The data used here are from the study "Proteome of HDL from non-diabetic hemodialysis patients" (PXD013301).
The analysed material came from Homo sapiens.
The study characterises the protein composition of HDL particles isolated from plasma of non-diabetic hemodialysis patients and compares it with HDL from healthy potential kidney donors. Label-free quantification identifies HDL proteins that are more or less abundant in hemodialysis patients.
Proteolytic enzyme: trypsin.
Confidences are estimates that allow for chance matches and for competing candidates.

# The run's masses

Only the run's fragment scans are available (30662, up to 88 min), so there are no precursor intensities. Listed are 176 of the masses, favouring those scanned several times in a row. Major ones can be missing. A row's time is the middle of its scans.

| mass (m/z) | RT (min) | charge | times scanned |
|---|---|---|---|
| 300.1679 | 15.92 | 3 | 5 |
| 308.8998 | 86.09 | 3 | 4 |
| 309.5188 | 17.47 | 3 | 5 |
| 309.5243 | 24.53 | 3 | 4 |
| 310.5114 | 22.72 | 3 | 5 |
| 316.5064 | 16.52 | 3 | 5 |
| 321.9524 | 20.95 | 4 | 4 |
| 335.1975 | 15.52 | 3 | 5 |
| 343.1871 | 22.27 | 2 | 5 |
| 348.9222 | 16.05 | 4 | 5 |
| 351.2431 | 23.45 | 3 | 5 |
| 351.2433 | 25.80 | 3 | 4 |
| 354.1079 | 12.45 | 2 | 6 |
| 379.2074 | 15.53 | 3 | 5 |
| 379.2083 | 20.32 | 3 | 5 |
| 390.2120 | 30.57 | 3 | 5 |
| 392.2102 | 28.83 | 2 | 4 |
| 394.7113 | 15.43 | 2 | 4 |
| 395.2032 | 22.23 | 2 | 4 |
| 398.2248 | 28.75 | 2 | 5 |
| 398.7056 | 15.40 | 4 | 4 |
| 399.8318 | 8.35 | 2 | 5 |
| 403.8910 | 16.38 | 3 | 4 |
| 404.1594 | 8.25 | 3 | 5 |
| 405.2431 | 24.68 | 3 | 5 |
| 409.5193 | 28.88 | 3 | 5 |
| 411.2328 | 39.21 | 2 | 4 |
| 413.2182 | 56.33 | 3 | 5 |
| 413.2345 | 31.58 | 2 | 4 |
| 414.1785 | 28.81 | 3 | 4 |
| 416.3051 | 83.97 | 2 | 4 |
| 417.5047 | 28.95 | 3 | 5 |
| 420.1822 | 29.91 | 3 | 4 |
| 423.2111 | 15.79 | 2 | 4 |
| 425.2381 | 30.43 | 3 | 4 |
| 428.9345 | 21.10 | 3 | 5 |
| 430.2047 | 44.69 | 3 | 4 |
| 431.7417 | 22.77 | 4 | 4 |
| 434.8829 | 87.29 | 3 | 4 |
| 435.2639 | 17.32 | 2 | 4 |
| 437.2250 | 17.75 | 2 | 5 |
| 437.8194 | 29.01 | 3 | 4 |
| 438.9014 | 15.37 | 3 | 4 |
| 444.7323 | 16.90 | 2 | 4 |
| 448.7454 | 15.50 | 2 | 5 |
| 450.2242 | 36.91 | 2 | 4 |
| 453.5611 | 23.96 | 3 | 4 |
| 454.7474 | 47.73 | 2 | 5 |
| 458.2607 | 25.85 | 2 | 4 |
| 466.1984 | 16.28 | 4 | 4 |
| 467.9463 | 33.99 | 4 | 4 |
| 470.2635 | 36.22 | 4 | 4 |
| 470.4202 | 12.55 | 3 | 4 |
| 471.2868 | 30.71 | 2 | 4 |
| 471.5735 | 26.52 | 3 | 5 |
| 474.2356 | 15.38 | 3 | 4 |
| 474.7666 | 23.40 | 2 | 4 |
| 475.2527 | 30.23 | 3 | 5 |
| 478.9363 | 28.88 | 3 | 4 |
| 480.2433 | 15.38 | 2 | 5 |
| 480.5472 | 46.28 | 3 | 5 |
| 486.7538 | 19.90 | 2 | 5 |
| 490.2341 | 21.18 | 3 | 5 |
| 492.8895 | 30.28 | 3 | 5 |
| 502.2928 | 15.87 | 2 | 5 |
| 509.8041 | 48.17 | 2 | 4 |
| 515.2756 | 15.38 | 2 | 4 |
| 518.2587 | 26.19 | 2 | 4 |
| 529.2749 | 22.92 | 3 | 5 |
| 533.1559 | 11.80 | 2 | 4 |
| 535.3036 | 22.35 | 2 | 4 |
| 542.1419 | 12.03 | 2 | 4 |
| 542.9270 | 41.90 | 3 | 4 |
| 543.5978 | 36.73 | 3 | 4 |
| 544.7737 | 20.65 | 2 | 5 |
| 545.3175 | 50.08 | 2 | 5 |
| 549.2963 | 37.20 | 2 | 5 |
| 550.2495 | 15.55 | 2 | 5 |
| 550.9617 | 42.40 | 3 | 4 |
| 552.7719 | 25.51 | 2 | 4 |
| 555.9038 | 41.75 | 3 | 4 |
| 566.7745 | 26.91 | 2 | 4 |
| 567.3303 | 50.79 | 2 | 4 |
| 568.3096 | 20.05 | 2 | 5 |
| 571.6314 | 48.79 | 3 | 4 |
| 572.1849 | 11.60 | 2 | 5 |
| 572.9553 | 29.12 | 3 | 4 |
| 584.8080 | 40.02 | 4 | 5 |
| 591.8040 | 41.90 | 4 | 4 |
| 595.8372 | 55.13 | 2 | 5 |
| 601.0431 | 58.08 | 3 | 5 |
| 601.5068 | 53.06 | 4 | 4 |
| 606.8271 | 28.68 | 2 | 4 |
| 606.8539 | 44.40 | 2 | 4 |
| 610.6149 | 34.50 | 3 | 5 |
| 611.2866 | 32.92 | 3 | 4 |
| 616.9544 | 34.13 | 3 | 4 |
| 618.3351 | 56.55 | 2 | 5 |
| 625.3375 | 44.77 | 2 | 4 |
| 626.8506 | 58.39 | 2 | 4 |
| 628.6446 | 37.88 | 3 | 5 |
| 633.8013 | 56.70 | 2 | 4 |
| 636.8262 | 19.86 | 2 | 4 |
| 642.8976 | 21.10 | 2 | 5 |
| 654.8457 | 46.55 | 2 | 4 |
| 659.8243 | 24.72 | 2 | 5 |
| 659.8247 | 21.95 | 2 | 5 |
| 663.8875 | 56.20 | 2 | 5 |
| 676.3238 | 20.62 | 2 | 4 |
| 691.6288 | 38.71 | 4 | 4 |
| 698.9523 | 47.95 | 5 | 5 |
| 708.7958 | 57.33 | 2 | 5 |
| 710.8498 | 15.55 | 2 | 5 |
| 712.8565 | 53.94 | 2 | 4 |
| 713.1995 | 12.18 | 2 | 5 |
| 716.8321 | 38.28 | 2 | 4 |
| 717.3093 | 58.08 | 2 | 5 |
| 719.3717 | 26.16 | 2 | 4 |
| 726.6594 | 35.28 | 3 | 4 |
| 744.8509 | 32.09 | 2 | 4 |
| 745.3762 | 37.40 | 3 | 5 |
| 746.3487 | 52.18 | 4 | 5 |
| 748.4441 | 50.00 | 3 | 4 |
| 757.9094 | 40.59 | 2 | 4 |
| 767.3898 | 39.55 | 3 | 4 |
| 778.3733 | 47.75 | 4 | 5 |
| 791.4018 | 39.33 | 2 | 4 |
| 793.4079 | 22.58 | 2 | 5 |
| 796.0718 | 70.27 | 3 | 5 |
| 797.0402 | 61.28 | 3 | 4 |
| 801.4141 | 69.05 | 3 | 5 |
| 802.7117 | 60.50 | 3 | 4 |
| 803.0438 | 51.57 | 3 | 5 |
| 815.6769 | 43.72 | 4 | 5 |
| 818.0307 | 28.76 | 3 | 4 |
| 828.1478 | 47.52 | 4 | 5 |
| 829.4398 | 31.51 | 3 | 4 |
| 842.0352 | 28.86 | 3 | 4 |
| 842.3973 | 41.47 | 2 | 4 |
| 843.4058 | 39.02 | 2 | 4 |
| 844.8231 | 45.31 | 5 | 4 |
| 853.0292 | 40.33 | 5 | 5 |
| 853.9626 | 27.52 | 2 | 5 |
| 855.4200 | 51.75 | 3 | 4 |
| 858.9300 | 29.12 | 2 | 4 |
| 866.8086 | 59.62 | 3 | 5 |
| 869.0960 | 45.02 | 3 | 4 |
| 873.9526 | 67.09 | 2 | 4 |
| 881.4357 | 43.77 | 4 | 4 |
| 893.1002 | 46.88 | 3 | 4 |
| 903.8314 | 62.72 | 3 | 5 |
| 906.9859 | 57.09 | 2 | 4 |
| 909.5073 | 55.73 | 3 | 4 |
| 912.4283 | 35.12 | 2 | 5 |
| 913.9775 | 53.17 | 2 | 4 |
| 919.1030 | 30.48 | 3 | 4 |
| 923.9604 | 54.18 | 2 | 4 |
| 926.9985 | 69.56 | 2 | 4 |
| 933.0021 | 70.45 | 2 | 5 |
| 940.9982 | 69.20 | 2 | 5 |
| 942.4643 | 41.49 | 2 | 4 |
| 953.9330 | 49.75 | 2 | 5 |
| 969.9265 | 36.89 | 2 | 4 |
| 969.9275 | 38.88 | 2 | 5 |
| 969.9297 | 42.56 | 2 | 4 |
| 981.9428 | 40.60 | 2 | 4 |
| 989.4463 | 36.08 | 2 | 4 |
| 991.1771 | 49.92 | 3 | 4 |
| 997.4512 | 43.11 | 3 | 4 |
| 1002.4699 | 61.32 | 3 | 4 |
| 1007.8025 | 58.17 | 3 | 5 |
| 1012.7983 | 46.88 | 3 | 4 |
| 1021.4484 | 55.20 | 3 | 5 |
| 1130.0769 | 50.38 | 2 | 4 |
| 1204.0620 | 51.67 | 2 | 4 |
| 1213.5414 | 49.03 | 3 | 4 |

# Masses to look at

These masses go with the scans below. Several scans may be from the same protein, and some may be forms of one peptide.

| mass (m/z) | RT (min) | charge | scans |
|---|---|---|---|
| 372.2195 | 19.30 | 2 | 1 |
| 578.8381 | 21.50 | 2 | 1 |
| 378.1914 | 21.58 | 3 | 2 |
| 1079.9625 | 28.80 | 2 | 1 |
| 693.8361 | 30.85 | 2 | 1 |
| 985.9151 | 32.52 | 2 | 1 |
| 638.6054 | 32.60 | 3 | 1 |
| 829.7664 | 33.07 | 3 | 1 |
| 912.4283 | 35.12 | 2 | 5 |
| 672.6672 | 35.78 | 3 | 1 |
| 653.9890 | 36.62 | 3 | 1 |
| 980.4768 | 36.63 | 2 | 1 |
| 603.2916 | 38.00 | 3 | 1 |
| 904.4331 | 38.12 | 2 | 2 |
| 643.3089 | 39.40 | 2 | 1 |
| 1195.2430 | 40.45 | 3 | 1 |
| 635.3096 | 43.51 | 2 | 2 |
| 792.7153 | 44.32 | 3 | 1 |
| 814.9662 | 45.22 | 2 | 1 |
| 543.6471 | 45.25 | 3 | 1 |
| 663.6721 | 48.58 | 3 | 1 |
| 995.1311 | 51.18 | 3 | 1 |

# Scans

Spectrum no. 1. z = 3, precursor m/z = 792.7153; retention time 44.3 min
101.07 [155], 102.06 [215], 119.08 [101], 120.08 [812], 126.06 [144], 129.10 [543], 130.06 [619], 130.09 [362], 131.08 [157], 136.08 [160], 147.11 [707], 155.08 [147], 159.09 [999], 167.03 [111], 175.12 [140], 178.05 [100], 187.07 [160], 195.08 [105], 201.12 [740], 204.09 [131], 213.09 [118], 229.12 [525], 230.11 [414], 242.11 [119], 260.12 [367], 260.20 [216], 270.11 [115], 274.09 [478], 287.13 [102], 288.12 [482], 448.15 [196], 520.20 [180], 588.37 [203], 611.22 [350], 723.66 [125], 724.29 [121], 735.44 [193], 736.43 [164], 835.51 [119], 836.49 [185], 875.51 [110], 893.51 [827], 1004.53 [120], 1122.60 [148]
Top hit: [+57.0215]-TEC[+57.0215]YITGWGETQGTFGTGLLK
Reliability: very weak, 30%
Also possible: TE[+57.0215]C[+57.0215]YITGWGETQGTFGTGLLK - very weak, 5%
Identified fragments under the best match:
y1: 147.11
y2: 260.20
y6: 588.37
y7: 735.44
y8: 836.49
y9: 893.51
y11: 1122.60
b2: 288.12
b3: 448.15
b4: 611.22
b5: 724.29
y1-H2O: 129.10
y1-NH3: 130.09
y9-H2O: 875.51
y10-NH3: 1004.53
b2-H2O: 270.11
a1: 131.08
a2: 260.12
internal-GE: 187.07
internal-TQ: 230.11
internal-TQG: 287.13
Q immonium: 101.07
E immonium: 102.06
F immonium: 120.08
Y immonium: 136.08
W immonium: 159.09

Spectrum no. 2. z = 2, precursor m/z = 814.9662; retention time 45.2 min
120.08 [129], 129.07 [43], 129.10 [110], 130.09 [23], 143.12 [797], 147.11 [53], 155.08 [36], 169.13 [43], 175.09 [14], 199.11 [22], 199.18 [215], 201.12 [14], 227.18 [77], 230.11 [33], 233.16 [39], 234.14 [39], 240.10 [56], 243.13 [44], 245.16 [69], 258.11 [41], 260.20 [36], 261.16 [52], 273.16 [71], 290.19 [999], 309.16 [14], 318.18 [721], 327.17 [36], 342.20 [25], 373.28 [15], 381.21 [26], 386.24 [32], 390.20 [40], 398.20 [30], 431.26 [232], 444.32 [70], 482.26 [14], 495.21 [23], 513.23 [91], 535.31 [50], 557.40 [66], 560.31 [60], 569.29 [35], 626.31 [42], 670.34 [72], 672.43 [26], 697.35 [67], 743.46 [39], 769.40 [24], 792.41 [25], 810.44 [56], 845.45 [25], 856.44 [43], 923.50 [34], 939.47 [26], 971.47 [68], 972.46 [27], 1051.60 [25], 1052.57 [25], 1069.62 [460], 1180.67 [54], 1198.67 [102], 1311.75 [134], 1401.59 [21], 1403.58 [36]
Top hit: [+57.0215]-LFLEPTQADIALLK
Reliability: moderate, 70%
Also possible: none in contention
Identified fragments:
y1: 147.11
y2: 260.20
y3: 373.28
y4: 444.32
y5: 557.40
y6: 672.43
y7: 743.46
y10: 1069.62
y10 2+: 535.31
y11: 1198.67
y12: 1311.75
b2: 318.18
b3: 431.26
b4: 560.31
y1-H2O: 129.10
y1-NH3: 130.09
y11-H2O: 1180.67
a1: 143.12
a2: 290.19
internal-PT: 199.11
internal-LL-CO: 199.18
internal-LL: 227.18
internal-TQ: 230.11
internal-FL-CO: 233.16
internal-LE: 243.13
internal-FL: 261.16
internal-PTQ-H2O: 309.16
internal-PTQ: 327.17
internal-FLE: 390.20
internal-PTQA: 398.20
internal-PTQAD: 513.23
internal-PTQADI: 626.31
F immonium: 120.08

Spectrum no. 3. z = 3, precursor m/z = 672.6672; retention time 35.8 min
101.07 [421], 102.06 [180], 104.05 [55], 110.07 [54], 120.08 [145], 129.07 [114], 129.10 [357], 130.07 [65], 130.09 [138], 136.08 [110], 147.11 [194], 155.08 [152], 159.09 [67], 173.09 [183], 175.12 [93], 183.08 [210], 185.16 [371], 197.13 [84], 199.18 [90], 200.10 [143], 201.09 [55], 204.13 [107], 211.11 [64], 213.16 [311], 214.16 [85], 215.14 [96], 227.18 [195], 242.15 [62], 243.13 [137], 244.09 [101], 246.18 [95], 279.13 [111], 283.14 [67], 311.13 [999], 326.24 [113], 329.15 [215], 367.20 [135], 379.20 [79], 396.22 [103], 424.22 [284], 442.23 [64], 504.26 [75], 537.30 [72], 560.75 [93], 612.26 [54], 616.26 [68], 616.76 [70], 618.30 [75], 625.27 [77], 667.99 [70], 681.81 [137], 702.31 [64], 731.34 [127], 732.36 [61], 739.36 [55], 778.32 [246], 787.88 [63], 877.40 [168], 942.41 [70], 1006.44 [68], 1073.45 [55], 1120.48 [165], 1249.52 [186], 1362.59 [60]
Top hit: EAQLLVIENEVC[+57.0215]NH[+57.0215]YK
Reliability: weak, 45%
Also possible: none in contention
Identified fragments:
y1: 147.11
y3: 504.26
y4: 618.30
y5: 778.32
y6: 877.40
y7: 1006.44
y8: 1120.48
y8 2+: 560.75
y9: 1249.52
y9 2+: 625.27
y10 2+: 681.81
y11 2+: 731.34
y12 2+: 787.88
b2: 201.09
b3: 329.15
b4: 442.23
y1-H2O: 129.10
y1-NH3: 130.09
y9-H2O 2+: 616.26
b2-H2O: 183.08
b3-H2O: 311.13
b4-H2O: 424.22
b5-H2O: 537.30
a1: 102.06
a2: 173.09
internal-LV-CO: 185.16
internal-LL-CO: 199.18
internal-AQ: 200.10
internal-LV: 213.16
internal-QL-CO: 214.16
internal-IE-CO: 215.14
internal-LL: 227.18
internal-QL: 242.15
internal-IE: 243.13
internal-EN: 244.09
internal-LLV: 326.24
Q immonium: 101.07
H immonium: 110.07
Y immonium: 136.08
y9-H2O 2+ 13C: 616.76

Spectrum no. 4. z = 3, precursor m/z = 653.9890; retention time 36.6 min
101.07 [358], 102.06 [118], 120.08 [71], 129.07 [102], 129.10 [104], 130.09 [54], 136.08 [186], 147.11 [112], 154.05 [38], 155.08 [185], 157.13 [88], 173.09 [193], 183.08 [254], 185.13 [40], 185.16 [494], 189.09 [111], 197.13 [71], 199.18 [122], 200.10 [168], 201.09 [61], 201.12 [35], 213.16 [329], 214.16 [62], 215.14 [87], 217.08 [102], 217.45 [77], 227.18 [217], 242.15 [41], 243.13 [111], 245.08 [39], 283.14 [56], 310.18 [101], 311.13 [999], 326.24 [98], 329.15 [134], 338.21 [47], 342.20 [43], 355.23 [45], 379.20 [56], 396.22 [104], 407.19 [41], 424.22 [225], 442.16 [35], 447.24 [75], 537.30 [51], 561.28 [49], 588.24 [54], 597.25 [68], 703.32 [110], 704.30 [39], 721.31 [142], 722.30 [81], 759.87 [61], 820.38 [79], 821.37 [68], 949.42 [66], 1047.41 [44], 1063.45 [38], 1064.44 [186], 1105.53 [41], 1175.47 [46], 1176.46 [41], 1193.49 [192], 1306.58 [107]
Top hit: EAQLLVIEN[+0.9840]EVC[+57.0215]NHYK
Reliability: very strong, 98%
Also possible: none in contention
Identified fragments:
y1: 147.11
y2: 310.18
y3: 447.24
y4: 561.28
y5: 721.31
y6: 820.38
y7: 949.42
y8: 1064.44
y9: 1193.49
y9 2+: 597.25
y10: 1306.58
y11 2+: 703.32
y12 2+: 759.87
b2: 201.09
b3: 329.15
y1-H2O: 129.10
y1-NH3: 130.09
y8-NH3: 1047.41
y9-H2O: 1175.47
y9-NH3: 1176.46
y9-H2O 2+: 588.24
b2-H2O: 183.08
b3-H2O: 311.13
b4-H2O: 424.22
b5-H2O: 537.30
a1: 102.06
a2: 173.09
internal-LV-CO: 185.16
internal-LL-CO: 199.18
internal-AQ: 200.10
internal-LV: 213.16
internal-QL-CO: 214.16
internal-IE-CO: 215.14
internal-EN[+0.9840]-CO: 217.08
internal-LL: 227.18
internal-QL: 242.15
internal-IE: 243.13
internal-EN[+0.9840]: 245.08
internal-LLV: 326.24
internal-VIE: 342.20
internal-QLL: 355.23
Q immonium: 101.07
Y immonium: 136.08

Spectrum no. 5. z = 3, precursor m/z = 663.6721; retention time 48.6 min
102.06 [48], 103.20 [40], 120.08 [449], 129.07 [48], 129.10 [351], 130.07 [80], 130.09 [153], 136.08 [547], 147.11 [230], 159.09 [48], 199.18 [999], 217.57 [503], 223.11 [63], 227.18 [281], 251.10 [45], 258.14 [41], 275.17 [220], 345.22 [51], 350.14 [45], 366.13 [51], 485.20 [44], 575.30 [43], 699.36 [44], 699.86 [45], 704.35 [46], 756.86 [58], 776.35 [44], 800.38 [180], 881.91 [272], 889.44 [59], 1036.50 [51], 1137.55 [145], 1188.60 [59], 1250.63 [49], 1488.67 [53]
Top hit: LLYSDFLTFLDRDDGAK
Reliability: very strong, 99%
Also possible: none in contention
Identified fragments:
y1: 147.11
y3: 275.17
y7: 776.35
y8: 889.44
y9: 1036.50
y10: 1137.55
y11: 1250.63
y12 2+: 699.36
y13 2+: 756.86
y14 2+: 800.38
y15 2+: 881.91
b2: 227.18
y1-H2O: 129.10
y1-NH3: 130.09
y3-NH3: 258.14
a2: 199.18
internal-GA: 129.07
internal-YS-CO: 223.11
internal-YS: 251.10
internal-SDF: 350.14
internal-YSD: 366.13
F immonium: 120.08
Y immonium: 136.08
y12 2+ 13C: 699.86

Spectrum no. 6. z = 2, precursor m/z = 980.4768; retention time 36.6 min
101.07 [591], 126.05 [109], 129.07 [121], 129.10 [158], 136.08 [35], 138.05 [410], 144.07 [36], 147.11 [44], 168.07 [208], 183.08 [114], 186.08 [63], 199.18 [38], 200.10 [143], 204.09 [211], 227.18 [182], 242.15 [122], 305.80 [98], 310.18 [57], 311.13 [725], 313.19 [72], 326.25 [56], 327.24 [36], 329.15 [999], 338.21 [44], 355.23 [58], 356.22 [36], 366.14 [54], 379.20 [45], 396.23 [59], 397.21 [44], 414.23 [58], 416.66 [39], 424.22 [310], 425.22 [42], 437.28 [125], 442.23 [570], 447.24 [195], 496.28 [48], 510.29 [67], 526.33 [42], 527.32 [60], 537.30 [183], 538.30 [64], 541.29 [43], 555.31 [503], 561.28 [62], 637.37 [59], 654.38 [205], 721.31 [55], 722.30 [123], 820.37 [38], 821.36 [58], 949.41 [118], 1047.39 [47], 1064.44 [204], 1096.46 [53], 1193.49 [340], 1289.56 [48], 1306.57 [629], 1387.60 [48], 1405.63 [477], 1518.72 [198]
Same neutral mass as scan 4, in a different charge state and at about the same time. Shared peaks include scan 4's y3, y4, y5, y6, y7, y8, y9 and y10.
Top hit: EAQLLVIEN[+0.9840]EVC[+57.0215]NHYK
Reliability: strong, 95%
Also possible: none in contention
Identified fragments:
y1: 147.11
y2: 310.18
y3: 447.24
y4: 561.28
y5: 721.31
y6: 820.37
y7: 949.41
y8: 1064.44
y9: 1193.49
y10: 1306.57
y11: 1405.63
y12: 1518.72
b3: 329.15
b4: 442.23
b5: 555.31
b6: 654.38
y1-H2O: 129.10
y10-NH3: 1289.56
b2-H2O: 183.08
b3-H2O: 311.13
b4-H2O: 424.22
b5-H2O: 537.30
a4: 414.23
a5: 527.32
internal-LL-CO: 199.18
internal-AQ: 200.10
internal-LL: 227.18
internal-QL: 242.15
internal-AQL: 313.19
internal-LLV: 326.25
internal-QLL: 355.23
Q immonium: 101.07
Y immonium: 136.08

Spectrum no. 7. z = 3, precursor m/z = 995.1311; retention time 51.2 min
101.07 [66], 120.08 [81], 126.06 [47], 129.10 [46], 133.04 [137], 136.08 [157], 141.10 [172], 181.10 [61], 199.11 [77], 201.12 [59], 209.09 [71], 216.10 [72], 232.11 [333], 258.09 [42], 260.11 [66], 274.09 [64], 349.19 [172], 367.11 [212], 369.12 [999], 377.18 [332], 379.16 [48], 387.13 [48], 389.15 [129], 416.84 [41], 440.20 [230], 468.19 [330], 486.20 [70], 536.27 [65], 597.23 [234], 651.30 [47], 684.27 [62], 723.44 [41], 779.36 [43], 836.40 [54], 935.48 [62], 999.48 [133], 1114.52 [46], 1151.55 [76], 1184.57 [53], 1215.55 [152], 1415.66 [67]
Top hit: unassigned
Part of the spectrum fits: EPC[+57.0215]VESLVSQYFQTVTDYGKDLM[+15.9949]EK (3+, m/z 994.80): b3 387.13, b4 486.20, y4 536.27, y5 651.30, y8 999.48, y10 1215.55

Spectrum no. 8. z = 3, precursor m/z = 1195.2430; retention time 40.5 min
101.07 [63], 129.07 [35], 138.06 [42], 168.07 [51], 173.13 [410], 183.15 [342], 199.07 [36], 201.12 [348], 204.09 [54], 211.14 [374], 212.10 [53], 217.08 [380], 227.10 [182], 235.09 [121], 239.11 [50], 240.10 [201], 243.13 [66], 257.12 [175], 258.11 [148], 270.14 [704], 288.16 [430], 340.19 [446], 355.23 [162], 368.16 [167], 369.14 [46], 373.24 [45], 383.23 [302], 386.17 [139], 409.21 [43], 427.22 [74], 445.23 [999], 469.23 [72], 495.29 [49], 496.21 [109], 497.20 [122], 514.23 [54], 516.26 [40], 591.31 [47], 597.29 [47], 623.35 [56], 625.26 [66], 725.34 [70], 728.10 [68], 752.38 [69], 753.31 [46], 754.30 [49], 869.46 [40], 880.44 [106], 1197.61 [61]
Top hit: no peptide assigned

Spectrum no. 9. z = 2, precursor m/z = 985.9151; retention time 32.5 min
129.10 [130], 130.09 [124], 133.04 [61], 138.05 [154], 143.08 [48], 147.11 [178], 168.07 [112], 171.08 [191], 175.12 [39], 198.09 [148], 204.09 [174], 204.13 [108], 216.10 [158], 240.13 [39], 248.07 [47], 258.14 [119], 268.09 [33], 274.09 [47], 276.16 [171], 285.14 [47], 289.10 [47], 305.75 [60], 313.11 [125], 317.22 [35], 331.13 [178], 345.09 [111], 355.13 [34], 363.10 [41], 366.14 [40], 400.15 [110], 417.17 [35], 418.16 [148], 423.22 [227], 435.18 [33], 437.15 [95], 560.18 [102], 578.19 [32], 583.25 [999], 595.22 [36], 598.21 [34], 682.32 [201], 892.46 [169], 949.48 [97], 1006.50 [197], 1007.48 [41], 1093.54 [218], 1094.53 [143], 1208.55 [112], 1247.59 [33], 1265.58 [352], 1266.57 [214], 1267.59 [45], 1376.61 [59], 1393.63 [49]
Top hit: [+57.0215]-GTDSC[+57.0215]QGDSGGPLVC[+57.0215]FEK
Reliability: moderate, 65%
Also possible: none in contention
Identified fragments:
y1: 147.11
y2: 276.16
y3: 423.22
y4: 583.25
y5: 682.32
y7: 892.46
y8: 949.48
y9: 1006.50
y10: 1093.54
y11: 1208.55
y12: 1265.58
y13: 1393.63
b2: 216.10
b3: 331.13
b4: 418.16
b5: 578.19
y1-H2O: 129.10
y1-NH3: 130.09
y2-H2O: 258.14
y12-H2O: 1247.59
y13-NH3: 1376.61
b2-H2O: 198.09
b3-H2O: 313.11
b4-H2O: 400.15
b5-H2O: 560.18
internal-SC[+57.0215]: 248.07
internal-C[+57.0215]Q: 289.10
internal-DSC[+57.0215]-H2O: 345.09
internal-DSC[+57.0215]: 363.10
internal-C[+57.0215]FE: 437.15
C(cam) immonium: 133.04

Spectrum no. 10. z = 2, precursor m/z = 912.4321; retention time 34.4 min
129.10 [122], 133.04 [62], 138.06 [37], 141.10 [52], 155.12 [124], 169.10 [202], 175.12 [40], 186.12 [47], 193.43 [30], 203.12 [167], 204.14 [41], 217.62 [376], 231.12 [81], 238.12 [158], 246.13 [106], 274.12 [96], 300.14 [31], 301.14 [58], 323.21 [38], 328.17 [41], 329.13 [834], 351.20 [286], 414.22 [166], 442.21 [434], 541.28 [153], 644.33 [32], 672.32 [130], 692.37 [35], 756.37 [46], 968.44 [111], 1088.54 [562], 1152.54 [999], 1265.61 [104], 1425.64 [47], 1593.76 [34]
Top hit: VMPAC[+57.0215]LPSPDYM[+15.9949]VTAR
Reliability: very strong, 99%
Also possible: none in contention
Identified fragments:
y1: 175.12
y6: 756.37
y8: 968.44
y10: 1152.54
y11: 1265.61
y12: 1425.64
y14: 1593.76
b2: 231.12
b3: 328.17
b6: 672.32
y6-CH4SO: 692.37
y10-CH4SO: 1088.54
a2: 203.12
a6: 644.33
internal-MPA: 300.14
internal-PAC[+57.0215]: 329.13
internal-PAC[+57.0215]L: 442.21
C(cam) immonium: 133.04

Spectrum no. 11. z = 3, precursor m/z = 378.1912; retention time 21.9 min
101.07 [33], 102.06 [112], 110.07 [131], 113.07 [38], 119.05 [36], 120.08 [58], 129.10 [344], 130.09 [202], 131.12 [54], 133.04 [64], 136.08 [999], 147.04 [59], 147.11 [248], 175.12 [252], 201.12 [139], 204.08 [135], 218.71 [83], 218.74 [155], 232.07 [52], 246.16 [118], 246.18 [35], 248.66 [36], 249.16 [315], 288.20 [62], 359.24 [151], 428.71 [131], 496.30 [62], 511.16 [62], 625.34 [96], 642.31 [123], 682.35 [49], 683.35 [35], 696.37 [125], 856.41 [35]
Top hit: YIC[+57.0215]AEHLAR
Reliability: very strong, 99%
Also possible: none in contention
Identified fragments:
y1: 175.12
y2: 246.16
y3: 359.24
y4: 496.30
y4 2+: 248.66
y5: 625.34
y6: 696.37
y7: 856.41
y7 2+: 428.71
a2: 249.16
internal-C[+57.0215]A-CO: 204.08
internal-C[+57.0215]A: 232.07
E immonium: 102.06
H immonium: 110.07
C(cam) immonium: 133.04
Y immonium: 136.08

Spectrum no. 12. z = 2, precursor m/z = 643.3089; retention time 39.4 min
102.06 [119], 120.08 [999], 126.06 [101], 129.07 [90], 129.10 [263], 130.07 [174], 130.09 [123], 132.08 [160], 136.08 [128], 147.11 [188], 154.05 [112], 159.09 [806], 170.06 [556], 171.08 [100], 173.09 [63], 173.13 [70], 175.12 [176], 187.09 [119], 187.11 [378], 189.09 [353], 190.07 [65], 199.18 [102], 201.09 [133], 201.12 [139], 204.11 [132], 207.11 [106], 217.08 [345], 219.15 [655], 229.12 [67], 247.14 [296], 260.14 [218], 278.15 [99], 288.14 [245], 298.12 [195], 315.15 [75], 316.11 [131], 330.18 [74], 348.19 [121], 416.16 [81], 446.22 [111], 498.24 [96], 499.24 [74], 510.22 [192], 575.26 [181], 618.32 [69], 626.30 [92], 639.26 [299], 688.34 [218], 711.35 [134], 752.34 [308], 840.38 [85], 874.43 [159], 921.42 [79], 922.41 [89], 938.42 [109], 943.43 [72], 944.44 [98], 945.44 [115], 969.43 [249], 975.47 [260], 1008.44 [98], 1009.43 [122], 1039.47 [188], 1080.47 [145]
Top hit: FVTWIEGM[+15.9949]MR
Reliability: weak, 50%
Also possible: FVTWIEGMM[+15.9949]R - weak, 50%
Identified fragments under the best match:
y1: 175.12
y4: 510.22
y5: 639.26
y6: 752.34
y7: 938.42
y8: 1039.47
b2: 247.14
b3: 348.19
y4-CH4SO: 446.22
y5-CH4SO: 575.26
y6-CH4SO: 688.34
y7-CH4SO: 874.43
y8-CH4SO: 975.47
b3-H2O: 330.18
a2: 219.15
E immonium: 102.06
F immonium: 120.08
W immonium: 159.09

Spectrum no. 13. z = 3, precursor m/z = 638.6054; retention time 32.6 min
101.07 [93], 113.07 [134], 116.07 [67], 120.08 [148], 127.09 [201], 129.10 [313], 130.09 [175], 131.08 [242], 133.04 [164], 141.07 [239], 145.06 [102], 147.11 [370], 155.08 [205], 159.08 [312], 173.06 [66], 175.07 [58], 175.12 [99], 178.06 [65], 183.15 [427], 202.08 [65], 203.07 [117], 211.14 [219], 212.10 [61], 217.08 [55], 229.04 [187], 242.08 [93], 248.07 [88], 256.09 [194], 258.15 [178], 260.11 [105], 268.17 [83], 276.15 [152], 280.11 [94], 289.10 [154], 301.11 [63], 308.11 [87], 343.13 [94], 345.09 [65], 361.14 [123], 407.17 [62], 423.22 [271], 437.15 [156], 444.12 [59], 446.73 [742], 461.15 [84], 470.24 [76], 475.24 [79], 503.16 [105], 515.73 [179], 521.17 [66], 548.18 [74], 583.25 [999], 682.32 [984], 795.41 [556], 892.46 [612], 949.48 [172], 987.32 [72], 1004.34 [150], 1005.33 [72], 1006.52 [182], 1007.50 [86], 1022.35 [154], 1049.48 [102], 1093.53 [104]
Top hit: GTDSC[+57.0215]QGDSGGPLVC[+57.0215]FEK
Reliability: very strong, 99%
Also possible: none in contention
Identified fragments:
y1: 147.11
y2: 276.15
y3: 423.22
y4: 583.25
y5: 682.32
y6: 795.41
y7: 892.46
y7 2+: 446.73
y8: 949.48
y8 2+: 475.24
y10: 1093.53
b2: 159.08
b4: 361.14
b5: 521.17
b11: 1022.35
y1-H2O: 129.10
y1-NH3: 130.09
y2-H2O: 258.15
b2-H2O: 141.07
b3-H2O: 256.09
b4-H2O: 343.13
b5-H2O: 503.16
b11-H2O: 1004.34
b11-NH3: 1005.33
a2: 131.08
internal-GP-CO: 127.09
internal-SG: 145.06
internal-GP: 155.08
internal-GD: 173.06
internal-DS-CO: 175.07
internal-PL-CO: 183.15
internal-SGG: 202.08
internal-DS: 203.07
internal-PL: 211.14
internal-GGP: 212.10
internal-TD: 217.08
internal-SC[+57.0215]: 248.07
internal-VC[+57.0215]: 260.11
internal-GPL: 268.17
internal-C[+57.0215]F-CO: 280.11
internal-C[+57.0215]Q: 289.10
internal-QGD: 301.11
internal-C[+57.0215]F: 308.11
internal-VC[+57.0215]F: 407.17
internal-C[+57.0215]FE: 437.15
internal-C[+57.0215]QGD: 461.15
internal-PLVC[+57.0215]: 470.24
Q immonium: 101.07
F immonium: 120.08
C(cam) immonium: 133.04

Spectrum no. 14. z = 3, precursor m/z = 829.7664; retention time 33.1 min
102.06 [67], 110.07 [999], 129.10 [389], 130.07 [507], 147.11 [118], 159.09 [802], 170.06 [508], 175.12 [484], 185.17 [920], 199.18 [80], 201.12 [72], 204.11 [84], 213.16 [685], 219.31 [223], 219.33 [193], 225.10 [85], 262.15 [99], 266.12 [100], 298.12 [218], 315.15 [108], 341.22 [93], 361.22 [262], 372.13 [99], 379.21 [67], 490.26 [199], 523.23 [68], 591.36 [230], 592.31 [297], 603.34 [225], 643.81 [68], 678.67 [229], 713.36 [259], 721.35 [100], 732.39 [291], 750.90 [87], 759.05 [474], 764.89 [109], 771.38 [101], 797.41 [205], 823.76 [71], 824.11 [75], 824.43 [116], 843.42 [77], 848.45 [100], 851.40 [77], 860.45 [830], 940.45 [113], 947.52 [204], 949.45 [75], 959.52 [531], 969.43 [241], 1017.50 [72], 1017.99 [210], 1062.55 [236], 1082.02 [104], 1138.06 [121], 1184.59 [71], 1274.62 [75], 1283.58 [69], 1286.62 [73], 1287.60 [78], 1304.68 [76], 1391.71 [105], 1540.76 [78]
Top hit: VILGAHQEVN[+0.9840]LESHVQEIEVSR
Reliability: very strong, 99%
Also possible: none in contention
Identified fragments:
y1: 175.12
y2: 262.15
y3: 361.22
y4: 490.26
y5: 603.34
y6: 732.39
y7: 860.45
y8: 959.52
y10 2+: 592.31
y12 2+: 713.36
y13: 1540.76
y17 2+: 1017.50
y19 3+: 721.35
y20 2+: 1138.06
y20 3+: 759.05
b2: 213.16
b6: 591.36
b8: 848.45
b9: 947.52
b10: 1062.55
b12: 1304.68
b13: 1391.71
b14 2+: 764.89
y7-NH3: 843.42
y16-NH3 2+: 940.45
a2: 185.17
precursor-H2O 3+: 823.76
internal-SH: 225.10
internal-HQ: 266.12
internal-LGAH: 379.21
E immonium: 102.06
H immonium: 110.07

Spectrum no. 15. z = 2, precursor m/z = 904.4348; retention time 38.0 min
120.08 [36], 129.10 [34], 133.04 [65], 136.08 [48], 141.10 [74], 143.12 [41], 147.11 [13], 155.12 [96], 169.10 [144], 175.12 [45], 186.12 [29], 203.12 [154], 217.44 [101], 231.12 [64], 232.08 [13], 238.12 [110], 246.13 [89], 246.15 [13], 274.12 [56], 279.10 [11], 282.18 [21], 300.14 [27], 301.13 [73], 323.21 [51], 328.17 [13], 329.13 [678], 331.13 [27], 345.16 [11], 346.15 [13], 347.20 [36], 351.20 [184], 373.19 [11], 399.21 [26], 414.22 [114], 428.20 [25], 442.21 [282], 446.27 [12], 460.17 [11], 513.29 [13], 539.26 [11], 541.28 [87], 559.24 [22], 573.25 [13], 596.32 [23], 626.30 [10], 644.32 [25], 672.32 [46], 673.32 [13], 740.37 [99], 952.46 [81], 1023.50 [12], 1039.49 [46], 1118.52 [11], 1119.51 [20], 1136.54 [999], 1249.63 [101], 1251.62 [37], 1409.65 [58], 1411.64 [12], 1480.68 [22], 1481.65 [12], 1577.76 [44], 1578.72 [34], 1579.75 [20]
Against scan 10, this peptide measures about 15.99 Da lighter. Recurring here: that scan's b2, b3, b6 and y1. Moved by the same mass: that scan's y6 to 740.37, y8 to 952.46, y10 to 1136.54, y11 to 1249.63, y12 to 1409.65.
Top hit: VMPAC[+57.0215]LPSPDYMVTAR
Reliability: very strong, 99%
Also possible: none in contention
Identified fragments:
y1: 175.12
y2: 246.15
y3: 347.20
y4: 446.27
y6: 740.37
y8: 952.46
y9: 1039.49
y10: 1136.54
y11: 1249.63
y12: 1409.65
y13: 1480.68
y14: 1577.76
b2: 231.12
b3: 328.17
b4: 399.21
b5: 559.24
b6: 672.32
y10-H2O: 1118.52
y10-NH3: 1119.51
a2: 203.12
a6: 644.32
internal-PA-CO: 141.10
internal-PA: 169.10
internal-AC[+57.0215]: 232.08
internal-C[+57.0215]L-CO: 246.13
internal-C[+57.0215]L: 274.12
internal-DY: 279.10
internal-MPA: 300.14
internal-PAC[+57.0215]: 329.13
internal-AC[+57.0215]L: 345.16
internal-PAC[+57.0215]L: 442.21
internal-MPAC[+57.0215]: 460.17
internal-PAC[+57.0215]LP: 539.26
internal-PAC[+57.0215]LPS: 626.30
C(cam) immonium: 133.04
Y immonium: 136.08

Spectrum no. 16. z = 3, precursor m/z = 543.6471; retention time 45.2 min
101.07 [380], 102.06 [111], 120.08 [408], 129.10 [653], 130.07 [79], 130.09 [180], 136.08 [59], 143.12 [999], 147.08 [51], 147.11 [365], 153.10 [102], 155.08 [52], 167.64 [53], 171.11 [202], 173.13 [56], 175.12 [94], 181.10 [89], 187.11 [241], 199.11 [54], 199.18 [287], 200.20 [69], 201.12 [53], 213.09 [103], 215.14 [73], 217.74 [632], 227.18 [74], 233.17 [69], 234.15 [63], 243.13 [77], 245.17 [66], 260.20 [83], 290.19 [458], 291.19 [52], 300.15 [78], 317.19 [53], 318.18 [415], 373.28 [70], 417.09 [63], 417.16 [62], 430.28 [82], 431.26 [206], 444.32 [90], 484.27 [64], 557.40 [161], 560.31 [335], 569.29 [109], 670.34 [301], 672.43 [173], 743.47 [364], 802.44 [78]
Top hit: [+57.0215]-LFLEPTQADIALLK
Reliability: strong, 90%
Also possible: none in contention
Identified fragments:
y1: 147.11
y2: 260.20
y3: 373.28
y4: 444.32
y5: 557.40
y6: 672.43
y7: 743.47
b1: 171.11
b2: 318.18
b3: 431.26
b4: 560.31
y1-H2O: 129.10
y1-NH3: 130.09
a1: 143.12
a2: 290.19
internal-PT-H2O: 181.10
internal-PT: 199.11
internal-LL-CO: 199.18
internal-LE-CO: 215.14
internal-LL: 227.18
internal-LE: 243.13
internal-ADI: 300.15
Q immonium: 101.07
E immonium: 102.06
F immonium: 120.08

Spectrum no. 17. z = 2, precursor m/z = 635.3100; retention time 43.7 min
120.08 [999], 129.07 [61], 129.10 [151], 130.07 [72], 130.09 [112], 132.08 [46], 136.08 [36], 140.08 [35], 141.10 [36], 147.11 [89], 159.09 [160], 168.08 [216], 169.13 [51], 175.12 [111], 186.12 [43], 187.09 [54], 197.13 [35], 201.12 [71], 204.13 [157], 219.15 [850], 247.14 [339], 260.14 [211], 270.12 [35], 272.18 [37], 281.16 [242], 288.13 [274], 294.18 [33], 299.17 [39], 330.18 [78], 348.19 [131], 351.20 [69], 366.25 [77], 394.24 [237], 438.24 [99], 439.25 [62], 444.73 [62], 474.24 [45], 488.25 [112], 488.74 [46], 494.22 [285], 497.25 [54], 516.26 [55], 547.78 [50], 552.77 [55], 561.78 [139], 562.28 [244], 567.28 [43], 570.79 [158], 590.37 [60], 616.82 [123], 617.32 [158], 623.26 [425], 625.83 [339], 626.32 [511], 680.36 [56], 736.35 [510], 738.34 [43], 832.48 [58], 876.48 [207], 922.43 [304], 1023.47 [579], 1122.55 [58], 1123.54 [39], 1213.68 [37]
Top hit: FVTWIEGMMR
Reliability: very strong, 99%
Also possible: none in contention
Identified fragments:
y1: 175.12
y4: 494.22
y5: 623.26
y6: 736.35
y7: 922.43
y8: 1023.47
y9: 1122.55
y9 2+: 561.78
b2: 247.14
b3: 348.19
y9-H2O 2+: 552.77
b3-H2O: 330.18
b4-H2O: 516.26
a2: 219.15
internal-VT: 201.12
internal-TW-CO: 260.14
internal-TW-H2O: 270.12
internal-TW: 288.13
F immonium: 120.08
W immonium: 159.09

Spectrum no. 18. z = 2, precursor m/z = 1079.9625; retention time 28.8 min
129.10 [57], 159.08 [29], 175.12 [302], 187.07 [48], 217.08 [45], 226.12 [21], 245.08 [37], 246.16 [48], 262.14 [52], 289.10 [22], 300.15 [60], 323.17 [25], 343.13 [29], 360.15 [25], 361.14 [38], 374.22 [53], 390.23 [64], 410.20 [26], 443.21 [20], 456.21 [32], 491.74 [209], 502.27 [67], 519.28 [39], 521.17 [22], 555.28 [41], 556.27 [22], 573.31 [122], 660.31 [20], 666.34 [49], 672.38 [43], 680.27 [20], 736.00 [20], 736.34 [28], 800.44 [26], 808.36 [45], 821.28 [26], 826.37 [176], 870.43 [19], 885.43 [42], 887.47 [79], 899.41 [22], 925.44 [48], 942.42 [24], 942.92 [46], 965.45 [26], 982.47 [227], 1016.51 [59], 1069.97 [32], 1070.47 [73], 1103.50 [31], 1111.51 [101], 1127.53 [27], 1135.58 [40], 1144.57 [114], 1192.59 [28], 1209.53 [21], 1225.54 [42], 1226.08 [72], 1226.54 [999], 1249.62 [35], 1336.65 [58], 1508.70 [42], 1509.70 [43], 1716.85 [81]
Top hit: GTDSC[+57.0215]QGDSGGPLVC[+57.0215]FEKDK picked at isotope +2
Reliability: moderate, 80%
Also possible: GTDSC[+57.0215]Q[+0.9840]GDSGGPLVC[+57.0215]FEKDK picked at isotope +1 - very weak, 5%
Identified fragments under the best match:
y2: 262.14
y3: 390.23
y4: 519.28
y5: 666.34
y6: 826.37
y7: 925.44
y9: 1135.58
y10: 1192.59
y11: 1249.62
y12: 1336.65
y14: 1508.70
y17 2+: 942.42
b2: 159.08
b4: 361.14
b5: 521.17
b8: 821.28
y1-H2O: 129.10
y6-H2O: 808.36
y12-NH3 2+: 660.31
b4-H2O: 343.13
precursor-H2O 2+: 1069.97
precursor-NH3 2+: 1070.47
y17 2+ 13C: 942.92
y14 13C: 1509.70

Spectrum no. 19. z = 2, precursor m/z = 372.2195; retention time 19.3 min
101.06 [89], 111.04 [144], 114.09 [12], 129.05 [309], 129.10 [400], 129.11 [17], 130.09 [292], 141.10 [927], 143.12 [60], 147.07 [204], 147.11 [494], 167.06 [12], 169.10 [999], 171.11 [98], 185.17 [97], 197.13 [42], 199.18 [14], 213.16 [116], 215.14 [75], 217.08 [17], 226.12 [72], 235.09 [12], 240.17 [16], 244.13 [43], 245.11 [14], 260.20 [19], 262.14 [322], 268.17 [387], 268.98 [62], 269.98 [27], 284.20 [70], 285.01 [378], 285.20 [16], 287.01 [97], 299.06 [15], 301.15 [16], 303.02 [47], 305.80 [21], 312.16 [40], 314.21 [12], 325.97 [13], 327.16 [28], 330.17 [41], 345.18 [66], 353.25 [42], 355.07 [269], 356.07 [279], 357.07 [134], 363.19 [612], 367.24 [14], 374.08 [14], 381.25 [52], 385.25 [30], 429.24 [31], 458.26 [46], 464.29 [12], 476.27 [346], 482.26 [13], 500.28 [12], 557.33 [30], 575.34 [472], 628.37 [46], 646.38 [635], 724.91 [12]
Top hit: PAVITDK
Reliability: very strong, 99%
Also possible: none in contention
Identified fragments:
y1: 147.11
y2: 262.14
y3: 363.19
y4: 476.27
y5: 575.34
y6: 646.38
b2: 169.10
b3: 268.17
b4: 381.25
y1-H2O: 129.10
y1-NH3: 130.09
y2-H2O: 244.13
y2-NH3: 245.11
y3-H2O: 345.18
y4-H2O: 458.26
y5-H2O: 557.33
y6-H2O: 628.37
b5-H2O: 464.29
a2: 141.10
a3: 240.17
a4: 353.25
internal-AV-CO: 143.12
internal-AV: 171.11
internal-VI-CO: 185.17
internal-IT-H2O: 197.13
internal-VI: 213.16
internal-IT: 215.14
internal-TD: 217.08
internal-AVI: 284.20
internal-ITD-H2O: 312.16
internal-VIT: 314.21
internal-ITD: 330.17
internal-AVIT: 385.25
internal-VITD: 429.24

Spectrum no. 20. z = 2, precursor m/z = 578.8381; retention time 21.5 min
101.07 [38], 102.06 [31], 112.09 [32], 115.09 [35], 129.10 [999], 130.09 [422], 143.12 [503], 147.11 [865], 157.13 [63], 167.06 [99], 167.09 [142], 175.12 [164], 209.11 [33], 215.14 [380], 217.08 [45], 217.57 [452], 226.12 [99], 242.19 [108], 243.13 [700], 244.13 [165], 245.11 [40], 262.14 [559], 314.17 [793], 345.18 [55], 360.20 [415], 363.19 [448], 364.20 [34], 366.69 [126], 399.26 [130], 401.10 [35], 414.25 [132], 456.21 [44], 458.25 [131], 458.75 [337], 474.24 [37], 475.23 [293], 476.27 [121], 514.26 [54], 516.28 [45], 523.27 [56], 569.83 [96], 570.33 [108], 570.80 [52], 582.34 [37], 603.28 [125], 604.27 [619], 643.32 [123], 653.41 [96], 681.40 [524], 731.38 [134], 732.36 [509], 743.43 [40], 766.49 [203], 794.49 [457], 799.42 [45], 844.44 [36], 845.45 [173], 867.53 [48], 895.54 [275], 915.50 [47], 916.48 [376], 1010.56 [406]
Relative to scan 19, the neutral mass is about 413.24 Da heavier. The peaks in common include scan 19's y1, y2, y3 and y4. Shifted by that mass: scan 19's b2 to 582.34 (b5 here), b3 to 681.40 (b6 here), b4 to 794.49 (b7 here).
Top hit: [+57.0215]-LSRPAVITDK
Reliability: moderate, 65%
Also possible: none in contention
Identified fragments:
y1: 147.11
y2: 262.14
y3: 363.19
y4: 476.27
y7: 743.43
b3: 414.25
b5: 582.34
b6: 681.40
b7: 794.49
b8: 895.54
b9: 1010.56
y1-H2O: 129.10
y1-NH3: 130.09
y2-H2O: 244.13
y2-NH3: 245.11
y3-H2O: 345.18
y4-H2O: 458.25
a1: 143.12
a6: 653.41
a7: 766.49
precursor-H2O 2+: 569.83
precursor-NH3 2+: 570.33
R-NH3 immonium: 112.09

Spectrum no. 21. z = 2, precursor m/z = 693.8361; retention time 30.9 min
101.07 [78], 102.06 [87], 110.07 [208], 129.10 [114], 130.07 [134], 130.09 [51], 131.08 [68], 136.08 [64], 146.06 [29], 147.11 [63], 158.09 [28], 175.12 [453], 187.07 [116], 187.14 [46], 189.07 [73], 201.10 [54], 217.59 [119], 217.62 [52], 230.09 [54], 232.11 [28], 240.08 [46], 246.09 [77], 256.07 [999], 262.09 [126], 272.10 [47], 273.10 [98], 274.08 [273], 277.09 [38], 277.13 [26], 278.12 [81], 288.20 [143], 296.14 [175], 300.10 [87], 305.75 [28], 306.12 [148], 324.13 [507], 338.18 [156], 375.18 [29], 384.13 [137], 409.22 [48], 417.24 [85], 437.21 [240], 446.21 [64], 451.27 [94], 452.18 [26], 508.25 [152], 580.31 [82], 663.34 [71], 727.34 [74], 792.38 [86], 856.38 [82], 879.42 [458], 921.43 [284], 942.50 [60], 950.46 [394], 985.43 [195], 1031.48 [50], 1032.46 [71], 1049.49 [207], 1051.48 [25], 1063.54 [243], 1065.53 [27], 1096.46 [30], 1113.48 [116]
Top hit: [+57.0215]-EHIAKRAMENM
Reliability: very weak, 25%
Also possible: none in contention
Identified fragments:
y7: 879.42
y8: 950.46
y9: 1063.54
b1: 187.07
b2: 324.13
b3: 437.21
b4: 508.25
b2-H2O: 306.12
a2: 296.14
a3: 409.22
E immonium: 102.06
H immonium: 110.07

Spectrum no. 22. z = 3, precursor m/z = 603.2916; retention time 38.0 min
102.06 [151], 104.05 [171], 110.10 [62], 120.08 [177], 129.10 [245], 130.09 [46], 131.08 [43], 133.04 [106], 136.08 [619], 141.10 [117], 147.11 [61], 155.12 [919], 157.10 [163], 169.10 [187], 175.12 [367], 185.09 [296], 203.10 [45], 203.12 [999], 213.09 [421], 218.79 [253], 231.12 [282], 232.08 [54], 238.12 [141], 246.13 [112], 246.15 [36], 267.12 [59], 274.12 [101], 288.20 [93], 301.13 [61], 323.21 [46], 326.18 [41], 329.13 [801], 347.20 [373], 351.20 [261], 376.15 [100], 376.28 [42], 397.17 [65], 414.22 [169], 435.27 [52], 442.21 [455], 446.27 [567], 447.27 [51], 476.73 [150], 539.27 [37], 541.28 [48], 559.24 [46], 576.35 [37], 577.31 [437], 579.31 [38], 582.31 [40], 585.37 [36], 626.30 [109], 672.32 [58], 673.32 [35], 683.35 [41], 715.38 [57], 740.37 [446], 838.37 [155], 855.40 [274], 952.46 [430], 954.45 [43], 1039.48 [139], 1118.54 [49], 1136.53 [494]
The same neutral mass as scan 15, in a different charge state and at about the same time. Recurring here: scan 15's y1, y2, y3, y4, y6, y8, y9 and y10.
Top hit: VMPAC[+57.0215]LPSPDYMVTAR
Reliability: very strong, 99%
Also possible: none in contention
Identified fragments:
y1: 175.12
y2: 246.15
y3: 347.20
y4: 446.27
y5: 577.31
y6: 740.37
y7: 855.40
y8: 952.46
y8 2+: 476.73
y9: 1039.48
y10: 1136.53
b2: 231.12
b5: 559.24
b6: 672.32
y7-NH3: 838.37
y10-H2O: 1118.54
a2: 203.12
internal-PA-CO: 141.10
internal-PS-CO: 157.10
internal-PA: 169.10
internal-PS: 185.09
internal-PD: 213.09
internal-AC[+57.0215]: 232.08
internal-C[+57.0215]L-CO: 246.13
internal-C[+57.0215]L: 274.12
internal-PAC[+57.0215]: 329.13
internal-PDY: 376.15
internal-PSPD: 397.17
internal-PAC[+57.0215]L: 442.21
internal-PAC[+57.0215]LP: 539.27
internal-PAC[+57.0215]LPS: 626.30
M immonium: 104.05
C(cam) immonium: 133.04
Y immonium: 136.08

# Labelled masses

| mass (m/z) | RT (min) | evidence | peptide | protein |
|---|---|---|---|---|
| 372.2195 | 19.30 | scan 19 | PAVITDK | LPA (or a close relative) |
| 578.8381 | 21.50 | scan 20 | [+57.0215]-LSRPAVITDK (uncertain) | LPA, if the peptide is right |
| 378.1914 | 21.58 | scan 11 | YIC[+57.0215]AEHLAR | LPA |
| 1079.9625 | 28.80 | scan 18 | GTDSC[+57.0215]QGDSGGPLVC[+57.0215]FEKDK picked at isotope +2 (uncertain) | LPA (or a close relative) |
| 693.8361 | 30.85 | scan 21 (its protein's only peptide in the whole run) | [+57.0215]-EHIAKRAMENM (only a guess) | SCG2, if the peptide is right (rests on one peptide) |
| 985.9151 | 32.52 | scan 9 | [+57.0215]-GTDSC[+57.0215]QGDSGGPLVC[+57.0215]FEK (uncertain) | LPA (or a close relative), if the peptide is right |
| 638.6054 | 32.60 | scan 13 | GTDSC[+57.0215]QGDSGGPLVC[+57.0215]FEK | LPA (or a close relative) |
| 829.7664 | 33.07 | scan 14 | VILGAHQEVN[+0.9840]LESHVQEIEVSR | LPA |
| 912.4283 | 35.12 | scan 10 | VMPAC[+57.0215]LPSPDYM[+15.9949]VTAR | LPA |
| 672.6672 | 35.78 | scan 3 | EAQLLVIENEVC[+57.0215]NH[+57.0215]YK (only a guess) | LPA, if the peptide is right |
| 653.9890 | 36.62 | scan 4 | EAQLLVIEN[+0.9840]EVC[+57.0215]NHYK | LPA |
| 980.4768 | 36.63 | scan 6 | EAQLLVIEN[+0.9840]EVC[+57.0215]NHYK | LPA |
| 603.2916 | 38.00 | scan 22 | VMPAC[+57.0215]LPSPDYMVTAR | LPA |
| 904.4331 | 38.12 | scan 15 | VMPAC[+57.0215]LPSPDYMVTAR | LPA |
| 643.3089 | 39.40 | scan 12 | FVTWIEGM[+15.9949]MR (site uncertain) | LPA |
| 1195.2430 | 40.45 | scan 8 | unlabelled | - |
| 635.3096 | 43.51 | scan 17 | FVTWIEGMMR | LPA |
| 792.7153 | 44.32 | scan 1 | [+57.0215]-TEC[+57.0215]YITGWGETQGTFGTGLLK (only a guess) | LPA, if the peptide is right |
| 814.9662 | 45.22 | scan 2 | [+57.0215]-LFLEPTQADIALLK (uncertain) | LPA, if the peptide is right |
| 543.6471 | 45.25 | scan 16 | [+57.0215]-LFLEPTQADIALLK | LPA |
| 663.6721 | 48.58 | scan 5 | LLYSDFLTFLDRDDGAK | SHH |
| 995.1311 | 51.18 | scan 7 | unlabelled | - |

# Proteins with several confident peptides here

- Scans 4, 6, 10, 11, 12, 13, 14, 15, 16, 17, 18, 19 and 22: 9 peptides of Apolipoprotein(a) (LPA, P08519). These scans cover residues 1874-1909, 1913-1935, 1957-2001 and 2029-2038 of its 2040 residues. 3 of the peptides could also come from a close relative. Scans 1, 2, 3, 9 and 20 may belong here too.